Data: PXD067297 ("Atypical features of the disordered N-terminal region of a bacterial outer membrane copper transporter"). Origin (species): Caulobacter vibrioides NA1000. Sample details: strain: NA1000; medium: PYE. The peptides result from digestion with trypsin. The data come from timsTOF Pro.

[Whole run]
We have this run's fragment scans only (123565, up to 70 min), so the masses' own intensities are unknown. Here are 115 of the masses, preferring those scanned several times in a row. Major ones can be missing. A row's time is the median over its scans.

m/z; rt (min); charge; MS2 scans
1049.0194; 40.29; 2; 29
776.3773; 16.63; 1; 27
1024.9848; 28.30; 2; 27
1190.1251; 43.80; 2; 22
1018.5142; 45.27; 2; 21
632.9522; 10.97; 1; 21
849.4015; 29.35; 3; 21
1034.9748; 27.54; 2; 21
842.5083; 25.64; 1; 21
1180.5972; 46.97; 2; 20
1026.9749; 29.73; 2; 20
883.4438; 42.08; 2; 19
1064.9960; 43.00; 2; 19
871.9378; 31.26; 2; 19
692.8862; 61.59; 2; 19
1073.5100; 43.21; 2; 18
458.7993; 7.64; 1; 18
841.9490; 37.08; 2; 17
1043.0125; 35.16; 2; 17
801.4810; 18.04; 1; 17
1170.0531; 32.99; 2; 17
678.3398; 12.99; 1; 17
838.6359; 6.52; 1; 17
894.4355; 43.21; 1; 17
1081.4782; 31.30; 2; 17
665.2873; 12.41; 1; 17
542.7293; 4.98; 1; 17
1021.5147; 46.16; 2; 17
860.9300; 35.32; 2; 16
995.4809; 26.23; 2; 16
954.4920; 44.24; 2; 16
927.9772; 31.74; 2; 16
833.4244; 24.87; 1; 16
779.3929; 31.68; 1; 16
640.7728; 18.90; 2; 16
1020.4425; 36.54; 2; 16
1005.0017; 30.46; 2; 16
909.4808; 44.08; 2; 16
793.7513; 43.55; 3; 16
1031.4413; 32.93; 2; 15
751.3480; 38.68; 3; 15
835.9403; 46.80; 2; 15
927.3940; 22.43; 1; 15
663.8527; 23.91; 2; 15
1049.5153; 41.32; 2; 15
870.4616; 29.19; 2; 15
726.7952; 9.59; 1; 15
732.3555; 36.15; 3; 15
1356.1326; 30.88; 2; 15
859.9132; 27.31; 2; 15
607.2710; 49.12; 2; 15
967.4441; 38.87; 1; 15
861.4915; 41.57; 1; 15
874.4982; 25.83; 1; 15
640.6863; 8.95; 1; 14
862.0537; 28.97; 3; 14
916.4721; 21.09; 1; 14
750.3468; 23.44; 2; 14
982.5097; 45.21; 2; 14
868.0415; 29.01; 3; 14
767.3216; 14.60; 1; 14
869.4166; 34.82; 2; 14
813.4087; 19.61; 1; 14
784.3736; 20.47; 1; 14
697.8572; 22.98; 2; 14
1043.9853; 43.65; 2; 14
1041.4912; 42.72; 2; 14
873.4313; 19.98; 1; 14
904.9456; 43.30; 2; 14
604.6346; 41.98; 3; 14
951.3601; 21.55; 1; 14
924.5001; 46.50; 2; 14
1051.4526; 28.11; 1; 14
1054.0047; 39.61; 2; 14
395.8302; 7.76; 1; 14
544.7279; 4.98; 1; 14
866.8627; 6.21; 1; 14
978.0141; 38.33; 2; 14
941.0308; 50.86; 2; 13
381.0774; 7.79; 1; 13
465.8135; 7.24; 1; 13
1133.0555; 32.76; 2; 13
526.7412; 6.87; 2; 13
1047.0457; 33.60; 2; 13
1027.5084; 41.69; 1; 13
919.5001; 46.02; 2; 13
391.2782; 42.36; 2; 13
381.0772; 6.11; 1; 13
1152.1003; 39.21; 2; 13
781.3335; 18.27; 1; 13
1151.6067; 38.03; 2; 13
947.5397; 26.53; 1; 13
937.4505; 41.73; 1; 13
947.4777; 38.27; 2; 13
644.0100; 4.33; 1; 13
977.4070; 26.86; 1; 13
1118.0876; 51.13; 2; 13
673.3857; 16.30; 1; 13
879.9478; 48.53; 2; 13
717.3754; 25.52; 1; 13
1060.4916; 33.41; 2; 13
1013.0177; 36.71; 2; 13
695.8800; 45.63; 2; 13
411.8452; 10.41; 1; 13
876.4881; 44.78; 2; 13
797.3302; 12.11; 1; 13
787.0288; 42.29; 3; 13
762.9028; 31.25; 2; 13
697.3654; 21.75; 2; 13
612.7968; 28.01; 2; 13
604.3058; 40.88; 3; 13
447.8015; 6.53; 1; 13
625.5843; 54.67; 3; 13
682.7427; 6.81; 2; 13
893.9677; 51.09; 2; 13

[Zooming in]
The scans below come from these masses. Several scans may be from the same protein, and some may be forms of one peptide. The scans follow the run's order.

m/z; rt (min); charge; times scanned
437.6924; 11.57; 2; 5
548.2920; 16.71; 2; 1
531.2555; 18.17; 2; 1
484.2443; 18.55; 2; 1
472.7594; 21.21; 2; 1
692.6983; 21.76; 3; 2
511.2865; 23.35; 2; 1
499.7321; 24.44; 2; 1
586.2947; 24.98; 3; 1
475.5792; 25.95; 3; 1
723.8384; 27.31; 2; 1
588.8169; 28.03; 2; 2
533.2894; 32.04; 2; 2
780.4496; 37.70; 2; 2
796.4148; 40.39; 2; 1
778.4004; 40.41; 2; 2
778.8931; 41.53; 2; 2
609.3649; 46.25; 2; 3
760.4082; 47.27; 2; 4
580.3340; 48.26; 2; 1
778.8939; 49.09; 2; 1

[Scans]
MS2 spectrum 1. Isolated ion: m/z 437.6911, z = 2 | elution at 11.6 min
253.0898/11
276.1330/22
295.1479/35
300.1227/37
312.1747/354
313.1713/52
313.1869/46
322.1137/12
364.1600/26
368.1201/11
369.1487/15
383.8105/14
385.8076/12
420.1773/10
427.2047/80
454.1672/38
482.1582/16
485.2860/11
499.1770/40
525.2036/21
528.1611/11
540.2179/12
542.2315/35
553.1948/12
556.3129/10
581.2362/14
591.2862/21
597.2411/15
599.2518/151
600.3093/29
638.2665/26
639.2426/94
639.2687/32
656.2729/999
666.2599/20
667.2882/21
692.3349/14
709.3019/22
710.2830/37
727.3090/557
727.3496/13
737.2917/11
Best hit: FAGGDDHR
ID confidence: 0.99
From: Uncharacterized protein (CCNA_01520, A0A0H3C9L7)
Labelled peaks:
  276.1330 b3
  295.1479 y2-NH3
  312.1747 y2
  364.1600 y7++
  368.1201 int DDH
  427.2047 y3
  525.2036 y4-NH3
  542.2315 y4
  581.2362 y5-H2O
  599.2518 y5
  638.2665 y6-H2O
  639.2426 y6-NH3
  656.2729 y6
  709.3019 y7-H2O
  710.2830 y7-NH3
  727.3090 y7

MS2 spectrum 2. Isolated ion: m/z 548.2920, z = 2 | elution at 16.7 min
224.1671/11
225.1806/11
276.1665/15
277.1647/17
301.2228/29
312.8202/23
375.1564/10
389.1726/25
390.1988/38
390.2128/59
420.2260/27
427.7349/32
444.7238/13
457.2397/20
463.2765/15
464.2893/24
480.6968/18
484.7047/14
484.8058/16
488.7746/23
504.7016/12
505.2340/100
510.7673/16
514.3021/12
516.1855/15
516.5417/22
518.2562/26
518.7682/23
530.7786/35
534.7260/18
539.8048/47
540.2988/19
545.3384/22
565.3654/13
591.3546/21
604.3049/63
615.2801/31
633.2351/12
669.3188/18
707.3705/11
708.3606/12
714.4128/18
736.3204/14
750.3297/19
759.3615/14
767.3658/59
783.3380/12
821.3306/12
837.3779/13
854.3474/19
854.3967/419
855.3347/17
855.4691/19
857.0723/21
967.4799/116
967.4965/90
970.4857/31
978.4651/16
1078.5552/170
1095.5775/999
Best hit: KLSYVDQSR
ID confidence: 0.99
From: Energy-dependent translational throttle protein EttA (ettA, A0A0H3CA59)
Labelled peaks:
  301.2228 a3
  390.2128 y3
  505.2340 y4
  591.3546 b5
  604.3049 y5
  767.3658 y6
  837.3779 y7-NH3
  854.3967 y7
  967.4799 y8
  1095.5775 p

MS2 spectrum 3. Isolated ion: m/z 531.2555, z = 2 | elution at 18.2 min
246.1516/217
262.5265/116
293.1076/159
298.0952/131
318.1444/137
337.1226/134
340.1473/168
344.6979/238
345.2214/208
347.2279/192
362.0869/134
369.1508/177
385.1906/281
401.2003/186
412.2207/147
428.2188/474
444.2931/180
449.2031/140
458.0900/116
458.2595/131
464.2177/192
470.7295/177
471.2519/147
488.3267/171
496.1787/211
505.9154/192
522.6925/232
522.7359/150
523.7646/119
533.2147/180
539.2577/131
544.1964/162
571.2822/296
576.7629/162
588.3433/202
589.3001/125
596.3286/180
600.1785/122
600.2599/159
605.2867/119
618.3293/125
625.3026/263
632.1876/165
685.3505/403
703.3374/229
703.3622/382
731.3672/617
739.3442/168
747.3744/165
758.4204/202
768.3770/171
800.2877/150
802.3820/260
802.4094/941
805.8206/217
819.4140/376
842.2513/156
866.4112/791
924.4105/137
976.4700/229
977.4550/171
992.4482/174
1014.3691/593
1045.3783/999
Best hit: MQADAAEVAR
ID confidence: 0.45
From: MarR-family HTH transcriptional regulator / N-acyltransferase (CCNA_03989, A0A0H3J4B5), if the peptide is right
Labelled peaks:
  246.1516 y2
  345.2214 y3
  522.7359 p-NH3++
  731.3672 y7
  802.4094 y8

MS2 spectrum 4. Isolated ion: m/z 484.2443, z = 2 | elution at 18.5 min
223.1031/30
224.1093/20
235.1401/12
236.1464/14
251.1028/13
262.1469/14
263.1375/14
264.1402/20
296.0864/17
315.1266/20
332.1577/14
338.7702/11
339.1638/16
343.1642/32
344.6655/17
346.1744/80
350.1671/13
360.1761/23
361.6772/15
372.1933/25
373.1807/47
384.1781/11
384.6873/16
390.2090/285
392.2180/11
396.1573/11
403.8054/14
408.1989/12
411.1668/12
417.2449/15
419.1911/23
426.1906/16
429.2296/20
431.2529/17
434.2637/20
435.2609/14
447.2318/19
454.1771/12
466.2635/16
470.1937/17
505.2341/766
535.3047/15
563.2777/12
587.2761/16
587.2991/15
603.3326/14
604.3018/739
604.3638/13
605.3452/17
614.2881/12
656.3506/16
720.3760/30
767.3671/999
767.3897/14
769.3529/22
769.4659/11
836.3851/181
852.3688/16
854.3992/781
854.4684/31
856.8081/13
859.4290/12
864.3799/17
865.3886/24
Relative to scan 2, the neutral mass is about 128.10 Da lighter. Shared peaks include that scan's y3, y4, y5, y6 and y7.
Best hit: LSYVDQSR
ID confidence: 0.99
From: Energy-dependent translational throttle protein EttA (ettA, A0A0H3CA59)
Labelled peaks:
  251.1028 int SY
  262.1469 y2
  263.1375 int YV
  332.1577 int SYV-H2O
  346.1744 b3-H2O
  350.1671 int SYV
  372.1933 y3-H2O
  373.1807 y3-NH3
  390.2090 y3
  419.1911 y7-NH3++
  505.2341 y4
  587.2761 y5-NH3
  604.3018 y5
  767.3671 y6
  836.3851 y7-H2O
  854.3992 y7

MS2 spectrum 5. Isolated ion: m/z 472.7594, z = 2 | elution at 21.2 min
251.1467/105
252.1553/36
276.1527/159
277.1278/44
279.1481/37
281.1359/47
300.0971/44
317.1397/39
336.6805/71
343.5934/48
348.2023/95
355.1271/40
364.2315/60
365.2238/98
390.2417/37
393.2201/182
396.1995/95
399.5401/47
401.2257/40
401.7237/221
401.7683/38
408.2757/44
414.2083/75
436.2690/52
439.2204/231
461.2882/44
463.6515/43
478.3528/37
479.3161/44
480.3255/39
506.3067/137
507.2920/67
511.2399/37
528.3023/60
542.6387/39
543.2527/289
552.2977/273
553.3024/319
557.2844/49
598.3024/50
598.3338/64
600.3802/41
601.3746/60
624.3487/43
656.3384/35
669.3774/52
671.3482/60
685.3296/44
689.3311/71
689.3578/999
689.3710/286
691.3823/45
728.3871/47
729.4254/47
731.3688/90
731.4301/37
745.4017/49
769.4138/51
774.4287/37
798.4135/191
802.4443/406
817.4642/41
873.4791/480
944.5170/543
Best hit: AAIHLYEK
ID confidence: 0.99
From: MarR-family HTH transcriptional regulator / N-acyltransferase (CCNA_03989, A0A0H3J4B5)
Labelled peaks:
  251.1467 int IH
  276.1527 y2
  364.2315 int IHL
  393.2201 b4
  401.7237 y6++
  439.2204 y3
  506.3067 b5
  543.2527 int HLYE
  552.2977 y4
  669.3774 b6
  671.3482 y5-H2O
  689.3578 y5
  798.4135 b7
  802.4443 y6
  873.4791 y7
  944.5170 p

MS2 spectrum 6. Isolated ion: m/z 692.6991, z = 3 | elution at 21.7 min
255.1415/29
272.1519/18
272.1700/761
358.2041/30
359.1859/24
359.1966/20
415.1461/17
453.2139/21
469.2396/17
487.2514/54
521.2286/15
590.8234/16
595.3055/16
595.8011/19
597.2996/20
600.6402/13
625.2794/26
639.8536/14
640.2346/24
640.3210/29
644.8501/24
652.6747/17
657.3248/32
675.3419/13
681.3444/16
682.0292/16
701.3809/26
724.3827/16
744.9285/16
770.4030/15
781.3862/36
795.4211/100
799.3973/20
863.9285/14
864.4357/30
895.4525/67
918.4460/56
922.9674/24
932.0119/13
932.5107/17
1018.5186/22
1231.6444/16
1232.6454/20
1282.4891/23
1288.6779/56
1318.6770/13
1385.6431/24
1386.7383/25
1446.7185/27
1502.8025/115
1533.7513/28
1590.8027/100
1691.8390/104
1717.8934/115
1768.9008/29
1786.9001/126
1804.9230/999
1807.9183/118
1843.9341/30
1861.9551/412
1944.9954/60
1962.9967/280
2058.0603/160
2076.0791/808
Best hit: LTGSQSTIVHRPLPSDDPR
ID confidence: 0.99
From: dTDP-glucose 4,6-dehydratase (CCNA_01204, A0A0H3C7D3)
Labelled peaks:
  255.1415 y2-NH3
  272.1700 y2
  359.1966 b4
  415.1461 int PSDD
  469.2396 b5-H2O
  487.2514 b5
  590.8234 b11++
  595.3055 y10++
  625.2794 int PLPSDD
  644.8501 y11++
  657.3248 b7-H2O
  675.3419 b7
  701.3809 y12++
  770.4030 b8-H2O
  781.3862 y7-H2O
  795.4211 y14++
  799.3973 y7
  922.9674 y17-NH3++
  1288.6779 y11
  1502.8025 y13
  1717.8934 y15
  1786.9001 b17-H2O
  1804.9230 b17
  1843.9341 y17-H2O
  1861.9551 y17
  1944.9954 y18-H2O
  1962.9967 y18
  2076.0791 p

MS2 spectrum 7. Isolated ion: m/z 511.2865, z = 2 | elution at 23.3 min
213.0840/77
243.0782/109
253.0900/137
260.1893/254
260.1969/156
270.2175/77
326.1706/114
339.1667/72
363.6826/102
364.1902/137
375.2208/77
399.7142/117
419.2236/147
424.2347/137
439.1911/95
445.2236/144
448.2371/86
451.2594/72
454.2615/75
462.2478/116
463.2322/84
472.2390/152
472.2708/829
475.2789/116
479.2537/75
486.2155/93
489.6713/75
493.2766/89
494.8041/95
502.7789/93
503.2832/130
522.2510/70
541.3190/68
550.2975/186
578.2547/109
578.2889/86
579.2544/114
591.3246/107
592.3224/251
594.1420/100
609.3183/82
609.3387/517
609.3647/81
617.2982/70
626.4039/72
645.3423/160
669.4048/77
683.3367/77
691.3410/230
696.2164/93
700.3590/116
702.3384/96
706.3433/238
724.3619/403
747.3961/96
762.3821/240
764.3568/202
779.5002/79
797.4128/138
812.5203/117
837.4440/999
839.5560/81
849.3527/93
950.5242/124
Best hit: AILDHPDIK
ID confidence: 0.99
From: methylmalonate-semialdehyde dehydrogenase (CoA acylating) (iolA, A0A0H3C960)
Labelled peaks:
  260.1969 y2
  270.2175 a3
  326.1706 int PDI
  375.2208 y3
  419.2236 y7++
  454.2615 y4-H2O
  463.2322 int LDHP
  472.2708 y4
  502.7789 p-NH3++
  550.2975 b5
  591.3246 y5-H2O
  609.3387 y5
  706.3433 y6-H2O
  724.3619 y6
  762.3821 b7
  837.4440 y7
  950.5242 y8

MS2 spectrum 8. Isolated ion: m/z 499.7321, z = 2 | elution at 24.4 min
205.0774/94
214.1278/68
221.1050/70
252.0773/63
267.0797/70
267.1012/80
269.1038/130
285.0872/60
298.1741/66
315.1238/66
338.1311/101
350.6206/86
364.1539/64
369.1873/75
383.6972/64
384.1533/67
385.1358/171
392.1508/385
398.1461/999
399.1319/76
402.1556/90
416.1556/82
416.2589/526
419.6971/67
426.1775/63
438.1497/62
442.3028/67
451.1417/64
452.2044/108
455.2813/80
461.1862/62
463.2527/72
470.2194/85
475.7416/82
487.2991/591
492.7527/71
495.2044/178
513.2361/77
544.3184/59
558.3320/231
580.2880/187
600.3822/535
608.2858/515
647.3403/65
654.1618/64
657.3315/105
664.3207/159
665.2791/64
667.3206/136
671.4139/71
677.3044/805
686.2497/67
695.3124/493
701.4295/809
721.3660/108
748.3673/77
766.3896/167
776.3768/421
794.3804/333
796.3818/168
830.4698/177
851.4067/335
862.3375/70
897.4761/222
Best hit: MHEPISVGE
ID confidence: 0.99
From: MarR-family HTH transcriptional regulator / N-acyltransferase (CCNA_03989, A0A0H3J4B5)
Labelled peaks:
  205.0774 y2
  269.1038 b2
  298.1741 int PIS
  398.1461 b3
  495.2044 b4
  580.2880 a5
  608.2858 b5
  667.3206 a6
  677.3044 b6-H2O
  695.3124 b6
  766.3896 a7
  776.3768 b7-H2O
  794.3804 b7
  851.4067 b8

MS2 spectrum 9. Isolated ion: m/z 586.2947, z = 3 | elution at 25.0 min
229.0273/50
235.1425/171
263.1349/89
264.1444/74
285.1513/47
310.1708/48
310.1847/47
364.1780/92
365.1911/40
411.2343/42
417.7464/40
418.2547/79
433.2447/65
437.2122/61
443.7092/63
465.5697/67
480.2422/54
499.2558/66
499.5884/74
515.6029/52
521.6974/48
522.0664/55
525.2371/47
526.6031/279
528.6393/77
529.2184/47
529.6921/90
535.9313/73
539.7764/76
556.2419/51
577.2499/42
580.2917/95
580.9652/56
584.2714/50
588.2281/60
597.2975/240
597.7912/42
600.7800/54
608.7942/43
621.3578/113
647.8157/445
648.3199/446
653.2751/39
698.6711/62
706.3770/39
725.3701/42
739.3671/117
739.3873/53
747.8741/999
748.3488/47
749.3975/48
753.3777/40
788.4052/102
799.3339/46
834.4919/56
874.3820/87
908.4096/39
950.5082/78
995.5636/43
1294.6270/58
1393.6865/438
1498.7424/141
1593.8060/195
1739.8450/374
Best hit: YVTVTDEDGRPLTYK
ID confidence: 0.99
From: Uncharacterized protein (CCNA_01520, A0A0H3C9L7)
Labelled peaks:
  235.1425 a2
  263.1349 b2
  310.1708 y2
  417.7464 y7++
  539.7764 y9++
  580.2917 p-H2O+++
  597.2975 y10++
  621.3578 y5
  647.8157 y11++
  648.3199 y11++ iso1
  739.3671 y13-NH3++
  747.8741 y13++
  788.4052 y14-H2O++
  834.4919 y7
  1294.6270 y11
  1393.6865 y12
  1593.8060 y14

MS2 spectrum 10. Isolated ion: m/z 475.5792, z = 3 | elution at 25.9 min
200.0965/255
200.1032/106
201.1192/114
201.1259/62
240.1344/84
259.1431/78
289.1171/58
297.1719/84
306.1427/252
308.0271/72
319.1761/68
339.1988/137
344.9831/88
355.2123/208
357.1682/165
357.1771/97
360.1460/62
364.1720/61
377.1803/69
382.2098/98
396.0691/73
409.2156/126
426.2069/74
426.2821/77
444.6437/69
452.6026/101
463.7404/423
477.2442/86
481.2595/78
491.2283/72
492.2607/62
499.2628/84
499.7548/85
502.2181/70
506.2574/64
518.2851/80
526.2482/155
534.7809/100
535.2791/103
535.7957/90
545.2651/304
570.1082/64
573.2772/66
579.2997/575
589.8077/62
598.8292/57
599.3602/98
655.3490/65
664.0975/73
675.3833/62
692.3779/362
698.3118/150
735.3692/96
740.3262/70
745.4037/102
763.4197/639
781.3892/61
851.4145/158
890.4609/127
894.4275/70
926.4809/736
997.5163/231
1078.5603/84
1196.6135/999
Best hit: DLGAAAYAISHHAK
ID confidence: 0.99
From: FAD-dependent dehydrogenase (CCNA_01490, A0A0H3C7H0)
Labelled peaks:
  200.1032 int GAA
  201.1259 a2
  306.1427 int AAY
  355.2123 y3
  357.1771 b4
  377.1803 int AAAY
  382.2098 y7++
  409.2156 int AISH
  463.7404 y8++
  492.2607 y4
  499.2628 y9++
  534.7809 y10++
  535.2791 y10++ iso1
  579.2997 y5
  589.8077 y12-H2O++
  655.3490 y13++
  692.3779 y6
  745.4037 y7-H2O
  763.4197 y7
  926.4809 y8
  997.5163 y9
  1196.6135 y12

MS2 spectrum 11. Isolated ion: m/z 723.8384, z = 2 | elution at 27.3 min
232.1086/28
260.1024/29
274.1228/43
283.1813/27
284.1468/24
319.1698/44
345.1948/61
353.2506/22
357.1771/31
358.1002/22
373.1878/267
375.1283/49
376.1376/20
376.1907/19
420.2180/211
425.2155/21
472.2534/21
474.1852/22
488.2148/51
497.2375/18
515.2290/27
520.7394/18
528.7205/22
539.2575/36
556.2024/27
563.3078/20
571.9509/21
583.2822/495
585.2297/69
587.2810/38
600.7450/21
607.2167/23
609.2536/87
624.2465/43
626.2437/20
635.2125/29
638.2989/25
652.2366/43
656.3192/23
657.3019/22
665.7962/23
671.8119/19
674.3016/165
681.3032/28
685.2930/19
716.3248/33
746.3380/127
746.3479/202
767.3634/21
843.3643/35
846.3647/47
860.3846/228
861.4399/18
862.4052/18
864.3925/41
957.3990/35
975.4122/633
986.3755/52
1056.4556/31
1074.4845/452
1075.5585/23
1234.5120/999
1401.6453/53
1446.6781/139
Best hit: VLC(+57.02)VDNYYTGSR
ID confidence: 0.99
From: dTDP-glucose 4,6-dehydratase (CCNA_01204, A0A0H3C7D3)
Labelled peaks:
  274.1228 int LC(+57.02)
  319.1698 y3
  345.1948 a3
  373.1878 b3
  420.2180 y4
  472.2534 b4
  488.2148 y8++
  556.2024 int DNYY
  583.2822 y5
  587.2810 b5
  609.2536 y10-NH3++
  665.7962 y11-NH3++
  674.3016 y11++
  746.3479 y6
  843.3643 y7-NH3
  846.3647 b7-H2O
  860.3846 y7
  864.3925 b7
  957.3990 y8-H2O
  975.4122 y8
  1056.4556 y9-H2O
  1074.4845 y9
  1234.5120 y10

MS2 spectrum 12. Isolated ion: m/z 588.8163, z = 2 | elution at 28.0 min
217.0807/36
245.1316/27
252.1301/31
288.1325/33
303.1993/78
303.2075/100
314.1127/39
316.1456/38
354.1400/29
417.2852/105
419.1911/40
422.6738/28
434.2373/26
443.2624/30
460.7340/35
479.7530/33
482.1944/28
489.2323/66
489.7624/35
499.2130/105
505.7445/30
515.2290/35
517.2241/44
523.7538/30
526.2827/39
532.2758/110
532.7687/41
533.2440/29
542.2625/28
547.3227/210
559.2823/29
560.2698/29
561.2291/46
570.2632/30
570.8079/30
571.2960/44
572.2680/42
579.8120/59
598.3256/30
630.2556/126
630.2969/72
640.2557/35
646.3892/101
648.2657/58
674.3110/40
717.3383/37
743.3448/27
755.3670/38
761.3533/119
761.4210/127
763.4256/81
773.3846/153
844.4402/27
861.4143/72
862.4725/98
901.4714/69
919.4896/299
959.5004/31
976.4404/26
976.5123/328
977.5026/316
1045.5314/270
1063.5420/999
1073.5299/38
Best hit: ISGGTDVMIVGK
ID confidence: 0.99
From: Energy-dependent translational throttle protein EttA (ettA, A0A0H3CA59)
Labelled peaks:
  217.0807 int TD
  245.1316 int MI
  303.1993 y3
  479.7530 y10-H2O++
  523.7538 y11-NH3++
  532.2758 y11++
  547.3227 y5
  579.8120 p-H2O++
  630.2969 b7
  646.3892 y6
  743.3448 b8-H2O
  761.3533 b8
  761.4210 y7
  862.4725 y8
  901.4714 y9-H2O
  919.4896 y9
  959.5004 y10-NH3
  976.5123 y10
  1045.5314 y11-H2O
  1063.5420 y11

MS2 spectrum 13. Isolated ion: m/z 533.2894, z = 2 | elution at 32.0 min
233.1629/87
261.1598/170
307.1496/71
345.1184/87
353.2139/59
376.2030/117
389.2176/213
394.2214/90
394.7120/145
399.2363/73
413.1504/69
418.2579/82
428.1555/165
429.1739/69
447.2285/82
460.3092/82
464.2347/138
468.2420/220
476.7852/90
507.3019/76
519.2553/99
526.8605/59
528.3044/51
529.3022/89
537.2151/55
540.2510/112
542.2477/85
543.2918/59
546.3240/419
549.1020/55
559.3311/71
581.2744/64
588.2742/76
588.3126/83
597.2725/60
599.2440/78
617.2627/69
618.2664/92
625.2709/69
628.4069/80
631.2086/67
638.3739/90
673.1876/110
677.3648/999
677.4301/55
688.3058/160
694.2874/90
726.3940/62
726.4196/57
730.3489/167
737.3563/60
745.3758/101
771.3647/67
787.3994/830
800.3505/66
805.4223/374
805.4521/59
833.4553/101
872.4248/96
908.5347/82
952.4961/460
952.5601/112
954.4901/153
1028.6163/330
Best hit: IFQMQGLTK
ID confidence: 0.99
From: Energy-dependent translational throttle protein EttA (ettA, A0A0H3CA59)
Labelled peaks:
  233.1629 a2
  261.1598 b2
  389.2176 b3
  529.3022 y5-NH3
  546.3240 y5
  677.3648 y6
  688.3058 b6-NH3
  805.4223 y7
  952.4961 y8

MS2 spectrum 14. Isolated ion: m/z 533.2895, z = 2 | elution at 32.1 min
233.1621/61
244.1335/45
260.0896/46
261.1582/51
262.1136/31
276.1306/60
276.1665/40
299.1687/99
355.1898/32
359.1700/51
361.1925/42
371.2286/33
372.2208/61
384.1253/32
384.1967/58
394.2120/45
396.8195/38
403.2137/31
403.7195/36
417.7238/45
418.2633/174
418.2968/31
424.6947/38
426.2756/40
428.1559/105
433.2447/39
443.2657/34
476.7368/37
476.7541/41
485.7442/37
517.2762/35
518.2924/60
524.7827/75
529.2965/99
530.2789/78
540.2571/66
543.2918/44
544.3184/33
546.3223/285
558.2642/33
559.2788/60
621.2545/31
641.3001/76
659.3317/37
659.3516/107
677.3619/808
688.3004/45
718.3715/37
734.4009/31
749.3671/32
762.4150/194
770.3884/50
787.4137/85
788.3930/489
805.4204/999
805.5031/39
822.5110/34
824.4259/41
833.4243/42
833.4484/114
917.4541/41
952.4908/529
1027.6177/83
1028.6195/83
Same precursor as scan 13 and at about the same time. Shared peaks include scan 13's b2, y5, y6, y7 and y8.
Best hit: IFQMQGLTK
ID confidence: 0.99
From: Energy-dependent translational throttle protein EttA (ettA, A0A0H3CA59)
Labelled peaks:
  233.1621 a2
  261.1582 b2
  276.1306 int FQ
  299.1687 int QGL
  394.2120 y7-H2O++
  403.2137 y7++
  418.2633 y4
  529.2965 y5-NH3
  546.3223 y5
  659.3516 y6-H2O
  677.3619 y6
  787.4137 y7-H2O
  788.3930 y7-NH3
  805.4204 y7
  952.4908 y8

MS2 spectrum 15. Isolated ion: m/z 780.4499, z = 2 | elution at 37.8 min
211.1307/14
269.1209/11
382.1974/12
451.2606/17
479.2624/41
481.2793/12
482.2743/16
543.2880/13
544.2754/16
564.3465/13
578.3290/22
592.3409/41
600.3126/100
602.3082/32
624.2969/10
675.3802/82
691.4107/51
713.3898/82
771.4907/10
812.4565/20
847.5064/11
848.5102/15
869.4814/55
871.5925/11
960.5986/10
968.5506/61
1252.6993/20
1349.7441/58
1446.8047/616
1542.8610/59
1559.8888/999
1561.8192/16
Best hit: LPPNGIVGVIGPNGAGK
ID confidence: 0.99
From: Energy-dependent translational throttle protein EttA (ettA, A0A0H3CA59)
Labelled peaks:
  479.2624 b5
  481.2793 int PNGIV
  543.2880 y6
  564.3465 a6
  578.3290 int PPNGIV
  592.3409 b6
  600.3126 y7
  675.3802 y15++
  691.4107 b7
  713.3898 y8
  812.4565 y9
  847.5064 b9
  869.4814 y10
  960.5986 b10
  968.5506 y11
  1252.6993 y14
  1349.7441 y15
  1446.8047 y16
  1559.8888 p

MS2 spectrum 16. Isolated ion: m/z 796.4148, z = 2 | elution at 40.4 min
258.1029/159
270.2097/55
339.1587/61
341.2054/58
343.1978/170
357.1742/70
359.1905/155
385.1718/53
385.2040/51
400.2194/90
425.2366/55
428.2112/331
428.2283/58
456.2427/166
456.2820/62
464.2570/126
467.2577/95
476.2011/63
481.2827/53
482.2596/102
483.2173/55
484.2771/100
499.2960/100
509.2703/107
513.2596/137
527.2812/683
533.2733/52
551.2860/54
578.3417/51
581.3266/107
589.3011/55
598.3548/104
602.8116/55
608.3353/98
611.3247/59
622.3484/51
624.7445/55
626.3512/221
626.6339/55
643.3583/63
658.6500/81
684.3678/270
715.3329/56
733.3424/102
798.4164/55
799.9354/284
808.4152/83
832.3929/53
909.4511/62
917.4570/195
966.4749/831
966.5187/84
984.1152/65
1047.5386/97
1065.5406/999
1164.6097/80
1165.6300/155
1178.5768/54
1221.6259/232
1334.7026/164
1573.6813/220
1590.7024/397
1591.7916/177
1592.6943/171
Best hit: AADLGVVGTC(+57.02)ALMVSK
ID confidence: 0.99
From: MarR-family HTH transcriptional regulator / N-acyltransferase (CCNA_03989, A0A0H3J4B5)
Labelled peaks:
  357.1742 int ADLG
  385.2040 int DLGV
  400.2194 a5
  428.2112 b5
  464.2570 y4
  476.2011 int C(+57.02)ALM
  509.2703 b6-H2O
  527.2812 b6
  533.2733 y10++
  598.3548 a7
  602.8116 y12-NH3++
  608.3353 b7-H2O
  611.3247 y12++
  626.3512 b7
  808.4152 y7
  909.4511 y8
  966.4749 y9
  1047.5386 y10-H2O
  1065.5406 y10
  1164.6097 y11
  1221.6259 y12
  1334.7026 y13

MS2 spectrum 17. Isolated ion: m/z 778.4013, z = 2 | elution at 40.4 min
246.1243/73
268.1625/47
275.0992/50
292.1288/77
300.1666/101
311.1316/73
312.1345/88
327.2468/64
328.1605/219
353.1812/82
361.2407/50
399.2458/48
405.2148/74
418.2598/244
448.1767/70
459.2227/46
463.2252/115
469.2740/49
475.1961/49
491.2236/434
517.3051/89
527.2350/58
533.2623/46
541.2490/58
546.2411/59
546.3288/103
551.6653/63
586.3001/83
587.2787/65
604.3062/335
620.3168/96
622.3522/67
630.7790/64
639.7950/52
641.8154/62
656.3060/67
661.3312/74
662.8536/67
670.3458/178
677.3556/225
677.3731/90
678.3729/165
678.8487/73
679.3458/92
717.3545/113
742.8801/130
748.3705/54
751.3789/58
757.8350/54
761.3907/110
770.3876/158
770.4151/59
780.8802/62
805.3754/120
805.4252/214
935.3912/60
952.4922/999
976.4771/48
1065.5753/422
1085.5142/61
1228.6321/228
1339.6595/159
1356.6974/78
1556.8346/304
Against scan 14, this peptide measures about 490.22 Da heavier. Recurring here: that scan's y4, y5, y6, y7 and y8. Moved by the same mass: scan 14's b2 to 751.3789 (b6 here).
Best hit: AQQYIFQMQGLTK
ID confidence: 0.99
From: Energy-dependent translational throttle protein EttA (ettA, A0A0H3CA59)
Labelled peaks:
  292.1288 int QY
  300.1666 a3
  311.1316 b3-NH3
  328.1605 b3
  361.2407 y3
  405.2148 int QYI
  418.2598 y4
  463.2252 a4
  491.2236 b4
  546.3288 y5
  586.3001 b5-H2O
  587.2787 b5-NH3
  604.3062 b5
  670.3458 y11-NH3++
  677.3731 y6
  678.8487 y11++
  679.3458 y11++ iso1
  742.8801 y12++
  751.3789 b6
  805.4252 y7
  952.4922 y8
  1065.5753 y9
  1228.6321 y10
  1339.6595 y11-NH3
  1356.6974 y11

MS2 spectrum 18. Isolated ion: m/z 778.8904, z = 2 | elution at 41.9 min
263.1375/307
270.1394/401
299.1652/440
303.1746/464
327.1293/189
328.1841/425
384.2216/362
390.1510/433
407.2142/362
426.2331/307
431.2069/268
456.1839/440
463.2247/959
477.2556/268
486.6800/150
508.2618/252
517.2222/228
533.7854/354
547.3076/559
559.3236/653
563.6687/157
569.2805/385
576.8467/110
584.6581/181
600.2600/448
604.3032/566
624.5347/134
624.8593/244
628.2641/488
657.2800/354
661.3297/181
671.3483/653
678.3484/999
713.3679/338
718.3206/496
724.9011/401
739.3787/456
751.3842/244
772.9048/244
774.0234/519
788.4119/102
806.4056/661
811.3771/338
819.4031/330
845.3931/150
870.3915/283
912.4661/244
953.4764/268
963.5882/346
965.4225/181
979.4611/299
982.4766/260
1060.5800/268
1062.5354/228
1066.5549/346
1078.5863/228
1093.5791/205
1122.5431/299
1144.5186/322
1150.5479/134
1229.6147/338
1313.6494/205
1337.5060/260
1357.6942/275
Compared with scan 17, this peptide measures about 0.98 Da heavier. The peaks in common include that scan's b5 and b6. Shifted by that mass: scan 17's y5 to 547.3076, y6 to 678.3484, y7 to 806.4056, y8 to 953.4764, y9 to 1066.5549.
Best hit: AQQYIFQMQ(+0.98)GLTK
ID confidence: 0.80
From: Energy-dependent translational throttle protein EttA (ettA, A0A0H3CA59), if the peptide is right
Labelled peaks:
  533.7854 y9++
  547.3076 y5
  604.3032 b5
  661.3297 y6-NH3
  678.3484 y6
  751.3842 b6
  788.4119 y7-H2O
  806.4056 y7
  953.4764 y8
  1066.5549 y9
  1229.6147 y10
  1357.6942 y11

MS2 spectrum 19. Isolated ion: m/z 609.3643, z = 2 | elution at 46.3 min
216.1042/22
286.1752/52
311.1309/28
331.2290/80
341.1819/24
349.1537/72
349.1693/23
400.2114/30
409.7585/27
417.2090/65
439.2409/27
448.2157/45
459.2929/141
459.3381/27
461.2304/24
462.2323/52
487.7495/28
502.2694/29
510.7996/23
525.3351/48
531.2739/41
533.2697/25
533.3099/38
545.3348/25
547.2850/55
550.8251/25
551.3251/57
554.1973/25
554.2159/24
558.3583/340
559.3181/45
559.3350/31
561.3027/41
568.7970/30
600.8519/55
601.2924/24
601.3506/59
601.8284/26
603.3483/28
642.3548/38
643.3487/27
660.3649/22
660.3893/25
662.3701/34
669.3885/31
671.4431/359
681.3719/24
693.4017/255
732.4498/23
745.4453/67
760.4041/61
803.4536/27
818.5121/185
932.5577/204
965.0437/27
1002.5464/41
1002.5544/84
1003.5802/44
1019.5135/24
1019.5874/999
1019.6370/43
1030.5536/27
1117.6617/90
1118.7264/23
Best hit: VVSNFIVQALK
ID confidence: 0.99
From: dTDP-glucose 4,6-dehydratase (CCNA_01204, A0A0H3C7D3)
Labelled peaks:
  286.1752 b3
  331.2290 y3
  400.2114 b4
  409.7585 y7++
  448.2157 int VSNF
  459.2929 y4
  462.2323 int SNFI
  547.2850 b5
  550.8251 y10-H2O++
  551.3251 y10-NH3++
  558.3583 y5
  600.8519 p-NH3++
  601.3506 p-NH3++ iso1
  642.3548 b6-H2O
  643.3487 b6-NH3
  660.3649 b6
  671.4431 y6
  818.5121 y7
  932.5577 y8
  1002.5544 y9-NH3
  1019.5874 y9

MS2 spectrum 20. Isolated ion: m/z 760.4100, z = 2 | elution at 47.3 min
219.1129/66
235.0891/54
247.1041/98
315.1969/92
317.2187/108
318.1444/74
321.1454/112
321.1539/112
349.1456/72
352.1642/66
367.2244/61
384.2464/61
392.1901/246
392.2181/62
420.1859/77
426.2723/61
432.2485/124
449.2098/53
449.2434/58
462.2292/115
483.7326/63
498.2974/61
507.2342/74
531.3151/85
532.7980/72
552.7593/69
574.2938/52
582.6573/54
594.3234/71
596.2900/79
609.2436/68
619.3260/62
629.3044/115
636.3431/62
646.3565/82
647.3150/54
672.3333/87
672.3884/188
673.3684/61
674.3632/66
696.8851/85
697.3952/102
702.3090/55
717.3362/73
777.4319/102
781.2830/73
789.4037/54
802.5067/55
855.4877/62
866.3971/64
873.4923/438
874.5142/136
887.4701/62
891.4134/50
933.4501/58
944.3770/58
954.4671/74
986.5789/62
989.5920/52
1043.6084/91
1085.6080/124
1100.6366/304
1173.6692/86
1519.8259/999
Best hit: GAGYAGGILSAAVDGIK
ID confidence: 0.99
From: FAD-dependent dehydrogenase (CCNA_01490, A0A0H3C7H0)
Labelled peaks:
  317.2187 y3
  321.1539 a4
  349.1456 b4
  392.1901 a5
  420.1859 b5
  432.2485 y4
  531.3151 y5
  629.3044 b8-H2O
  647.3150 b8
  855.4877 y9-H2O
  873.4923 y9
  986.5789 y10
  1043.6084 y11
  1100.6366 y12

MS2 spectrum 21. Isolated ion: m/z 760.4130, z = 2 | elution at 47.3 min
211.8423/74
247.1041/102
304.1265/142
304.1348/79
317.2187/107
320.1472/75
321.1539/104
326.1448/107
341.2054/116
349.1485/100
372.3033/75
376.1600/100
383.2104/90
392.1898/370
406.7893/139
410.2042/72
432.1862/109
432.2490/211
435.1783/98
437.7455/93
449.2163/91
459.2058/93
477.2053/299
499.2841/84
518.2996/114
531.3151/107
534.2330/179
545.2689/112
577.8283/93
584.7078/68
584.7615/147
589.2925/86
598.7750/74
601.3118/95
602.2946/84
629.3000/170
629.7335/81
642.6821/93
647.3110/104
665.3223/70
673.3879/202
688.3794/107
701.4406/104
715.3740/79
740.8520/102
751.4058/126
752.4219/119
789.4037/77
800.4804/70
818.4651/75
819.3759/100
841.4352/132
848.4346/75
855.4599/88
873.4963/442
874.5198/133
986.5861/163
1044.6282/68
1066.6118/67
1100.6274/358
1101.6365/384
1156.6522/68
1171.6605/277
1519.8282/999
Same precursor as scan 20 and at about the same time. Recurring here: scan 20's b4, b8, y3, y4, y5, y9, y10 and y12.
Best hit: GAGYAGGILSAAVDGIK
ID confidence: 0.99
From: FAD-dependent dehydrogenase (CCNA_01490, A0A0H3C7H0)
Labelled peaks:
  317.2187 y3
  321.1539 a4
  349.1485 b4
  432.2490 y4
  449.2163 a6
  459.2058 b6-H2O
  477.2053 b6
  531.3151 y5
  534.2330 b7
  577.8283 y13-NH3++
  629.3000 b8-H2O
  647.3110 b8
  673.3879 y7
  751.4058 p-H2O++
  873.4963 y9
  986.5861 y10
  1100.6274 y12
  1101.6365 y12 iso1
  1171.6605 y13

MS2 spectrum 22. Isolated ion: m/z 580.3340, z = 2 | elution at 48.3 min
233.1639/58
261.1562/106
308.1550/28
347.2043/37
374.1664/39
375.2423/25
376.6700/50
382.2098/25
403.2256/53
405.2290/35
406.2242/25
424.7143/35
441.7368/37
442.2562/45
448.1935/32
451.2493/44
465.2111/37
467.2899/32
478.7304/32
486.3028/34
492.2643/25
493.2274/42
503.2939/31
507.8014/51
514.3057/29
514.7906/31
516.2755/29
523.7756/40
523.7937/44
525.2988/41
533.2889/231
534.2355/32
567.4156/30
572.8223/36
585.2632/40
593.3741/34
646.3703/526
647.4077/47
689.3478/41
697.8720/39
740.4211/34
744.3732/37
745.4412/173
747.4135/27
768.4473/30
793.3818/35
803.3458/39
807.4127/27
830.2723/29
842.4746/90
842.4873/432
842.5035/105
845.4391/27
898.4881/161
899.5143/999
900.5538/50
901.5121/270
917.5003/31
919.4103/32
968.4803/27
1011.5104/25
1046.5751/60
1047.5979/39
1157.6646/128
Best hit: IFGPVLQMVR
ID confidence: 0.99
From: methylmalonate-semialdehyde dehydrogenase (CoA acylating) (iolA, A0A0H3C960)
Labelled peaks:
  233.1639 a2
  261.1562 b2
  405.2290 y3
  514.3057 b5
  523.7937 y9++
  533.2889 y4
  646.3703 y5
  745.4412 y6
  842.4873 y7
  899.5143 y8
  1046.5751 y9

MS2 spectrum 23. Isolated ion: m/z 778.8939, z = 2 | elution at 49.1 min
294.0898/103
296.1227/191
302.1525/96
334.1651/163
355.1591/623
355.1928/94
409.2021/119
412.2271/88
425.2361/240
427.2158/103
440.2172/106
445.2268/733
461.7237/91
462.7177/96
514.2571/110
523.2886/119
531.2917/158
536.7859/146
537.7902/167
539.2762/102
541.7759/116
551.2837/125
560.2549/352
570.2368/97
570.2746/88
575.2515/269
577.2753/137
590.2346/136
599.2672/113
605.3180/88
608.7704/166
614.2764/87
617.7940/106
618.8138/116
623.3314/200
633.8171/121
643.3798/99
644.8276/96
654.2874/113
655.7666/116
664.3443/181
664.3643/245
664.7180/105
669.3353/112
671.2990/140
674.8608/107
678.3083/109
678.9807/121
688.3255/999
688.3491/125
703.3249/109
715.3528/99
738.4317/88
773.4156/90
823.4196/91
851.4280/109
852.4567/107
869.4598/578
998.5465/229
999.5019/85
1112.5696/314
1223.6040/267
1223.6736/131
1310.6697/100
Best hit: GYLPQEPVLDPTLD
ID confidence: 0.85
From: Energy-dependent translational throttle protein EttA (ettA, A0A0H3CA59)
Labelled peaks:
  355.1591 int PQE
  425.2361 int PVLD
  427.2158 y4-H2O
  445.2268 y4
  551.2837 int PQEPV
  560.2549 y5
  664.3643 int PQEPVL
  671.2990 b6-NH3
  688.3255 b6
  869.4598 y8
  1112.5696 b10
  1223.6040 y11
  1310.6697 b12

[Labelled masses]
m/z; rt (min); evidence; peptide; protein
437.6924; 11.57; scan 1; FAGGDDHR; Uncharacterized protein (A0A0H3C9L7)
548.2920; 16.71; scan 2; KLSYVDQSR; ettA
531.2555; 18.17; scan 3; MQADAAEVAR (only a guess); MarR-family HTH transcriptional regulator / N-acyltransferase (A0A0H3J4B5), if the peptide is right
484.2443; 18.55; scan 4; LSYVDQSR; ettA
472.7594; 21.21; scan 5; AAIHLYEK; MarR-family HTH transcriptional regulator / N-acyltransferase (A0A0H3J4B5)
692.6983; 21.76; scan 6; LTGSQSTIVHRPLPSDDPR; dTDP-glucose 4,6-dehydratase (A0A0H3C7D3)
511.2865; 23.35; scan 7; AILDHPDIK; iolA
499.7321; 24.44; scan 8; MHEPISVGE; MarR-family HTH transcriptional regulator / N-acyltransferase (A0A0H3J4B5)
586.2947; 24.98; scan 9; YVTVTDEDGRPLTYK; Uncharacterized protein (A0A0H3C9L7)
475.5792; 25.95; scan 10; DLGAAAYAISHHAK; FAD-dependent dehydrogenase (A0A0H3C7H0)
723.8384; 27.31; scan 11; VLC(+57.02)VDNYYTGSR; dTDP-glucose 4,6-dehydratase (A0A0H3C7D3)
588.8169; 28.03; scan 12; ISGGTDVMIVGK; ettA
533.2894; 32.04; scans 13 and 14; IFQMQGLTK; ettA
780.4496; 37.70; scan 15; LPPNGIVGVIGPNGAGK; ettA
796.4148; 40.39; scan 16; AADLGVVGTC(+57.02)ALMVSK; MarR-family HTH transcriptional regulator / N-acyltransferase (A0A0H3J4B5)
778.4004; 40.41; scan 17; AQQYIFQMQGLTK; ettA
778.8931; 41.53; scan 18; AQQYIFQMQ(+0.98)GLTK (uncertain); ettA, if the peptide is right
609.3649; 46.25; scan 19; VVSNFIVQALK; dTDP-glucose 4,6-dehydratase (A0A0H3C7D3)
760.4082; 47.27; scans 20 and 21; GAGYAGGILSAAVDGIK; FAD-dependent dehydrogenase (A0A0H3C7H0)
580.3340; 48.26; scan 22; IFGPVLQMVR; iolA
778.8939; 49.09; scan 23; GYLPQEPVLDPTLD; ettA

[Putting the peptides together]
- Scans 1 and 9: 2 peptides of Uncharacterized protein (CCNA_01520, A0A0H3C9L7). These scans cover residues 18-25 and 102-116 of its 124 residues.
- Scans 2, 4, 12, 13, 14, 15, 17 and 23: 7 peptides of Energy-dependent translational throttle protein EttA (ettA, A0A0H3CA59). These scans cover residues 2-14, 73-86, 346-362, 387-395 and 408-419 of its 555 residues. Scan 18 may belong here too.
- Scans 5, 8 and 16: 3 peptides of MarR-family HTH transcriptional regulator / N-acyltransferase (CCNA_03989, A0A0H3J4B5). These scans cover residues 53-61, 218-233 and 283-290 of its 319 residues. Scan 3 may belong here too.
- Scans 6, 11 and 19: 3 peptides of dTDP-glucose 4,6-dehydratase (CCNA_01204, A0A0H3C7D3). These scans cover residues 30-41, 188-198 and 258-276 of its 315 residues.
- Scans 7 and 22: 2 peptides of methylmalonate-semialdehyde dehydrogenase (CoA acylating) (iolA, A0A0H3C960). These scans cover residues 212-220 and 385-394 of its 500 residues.
- Scans 10, 20 and 21: 2 peptides of FAD-dependent dehydrogenase (CCNA_01490, A0A0H3C7H0). These scans cover residues 317-330 and 512-528 of its 546 residues.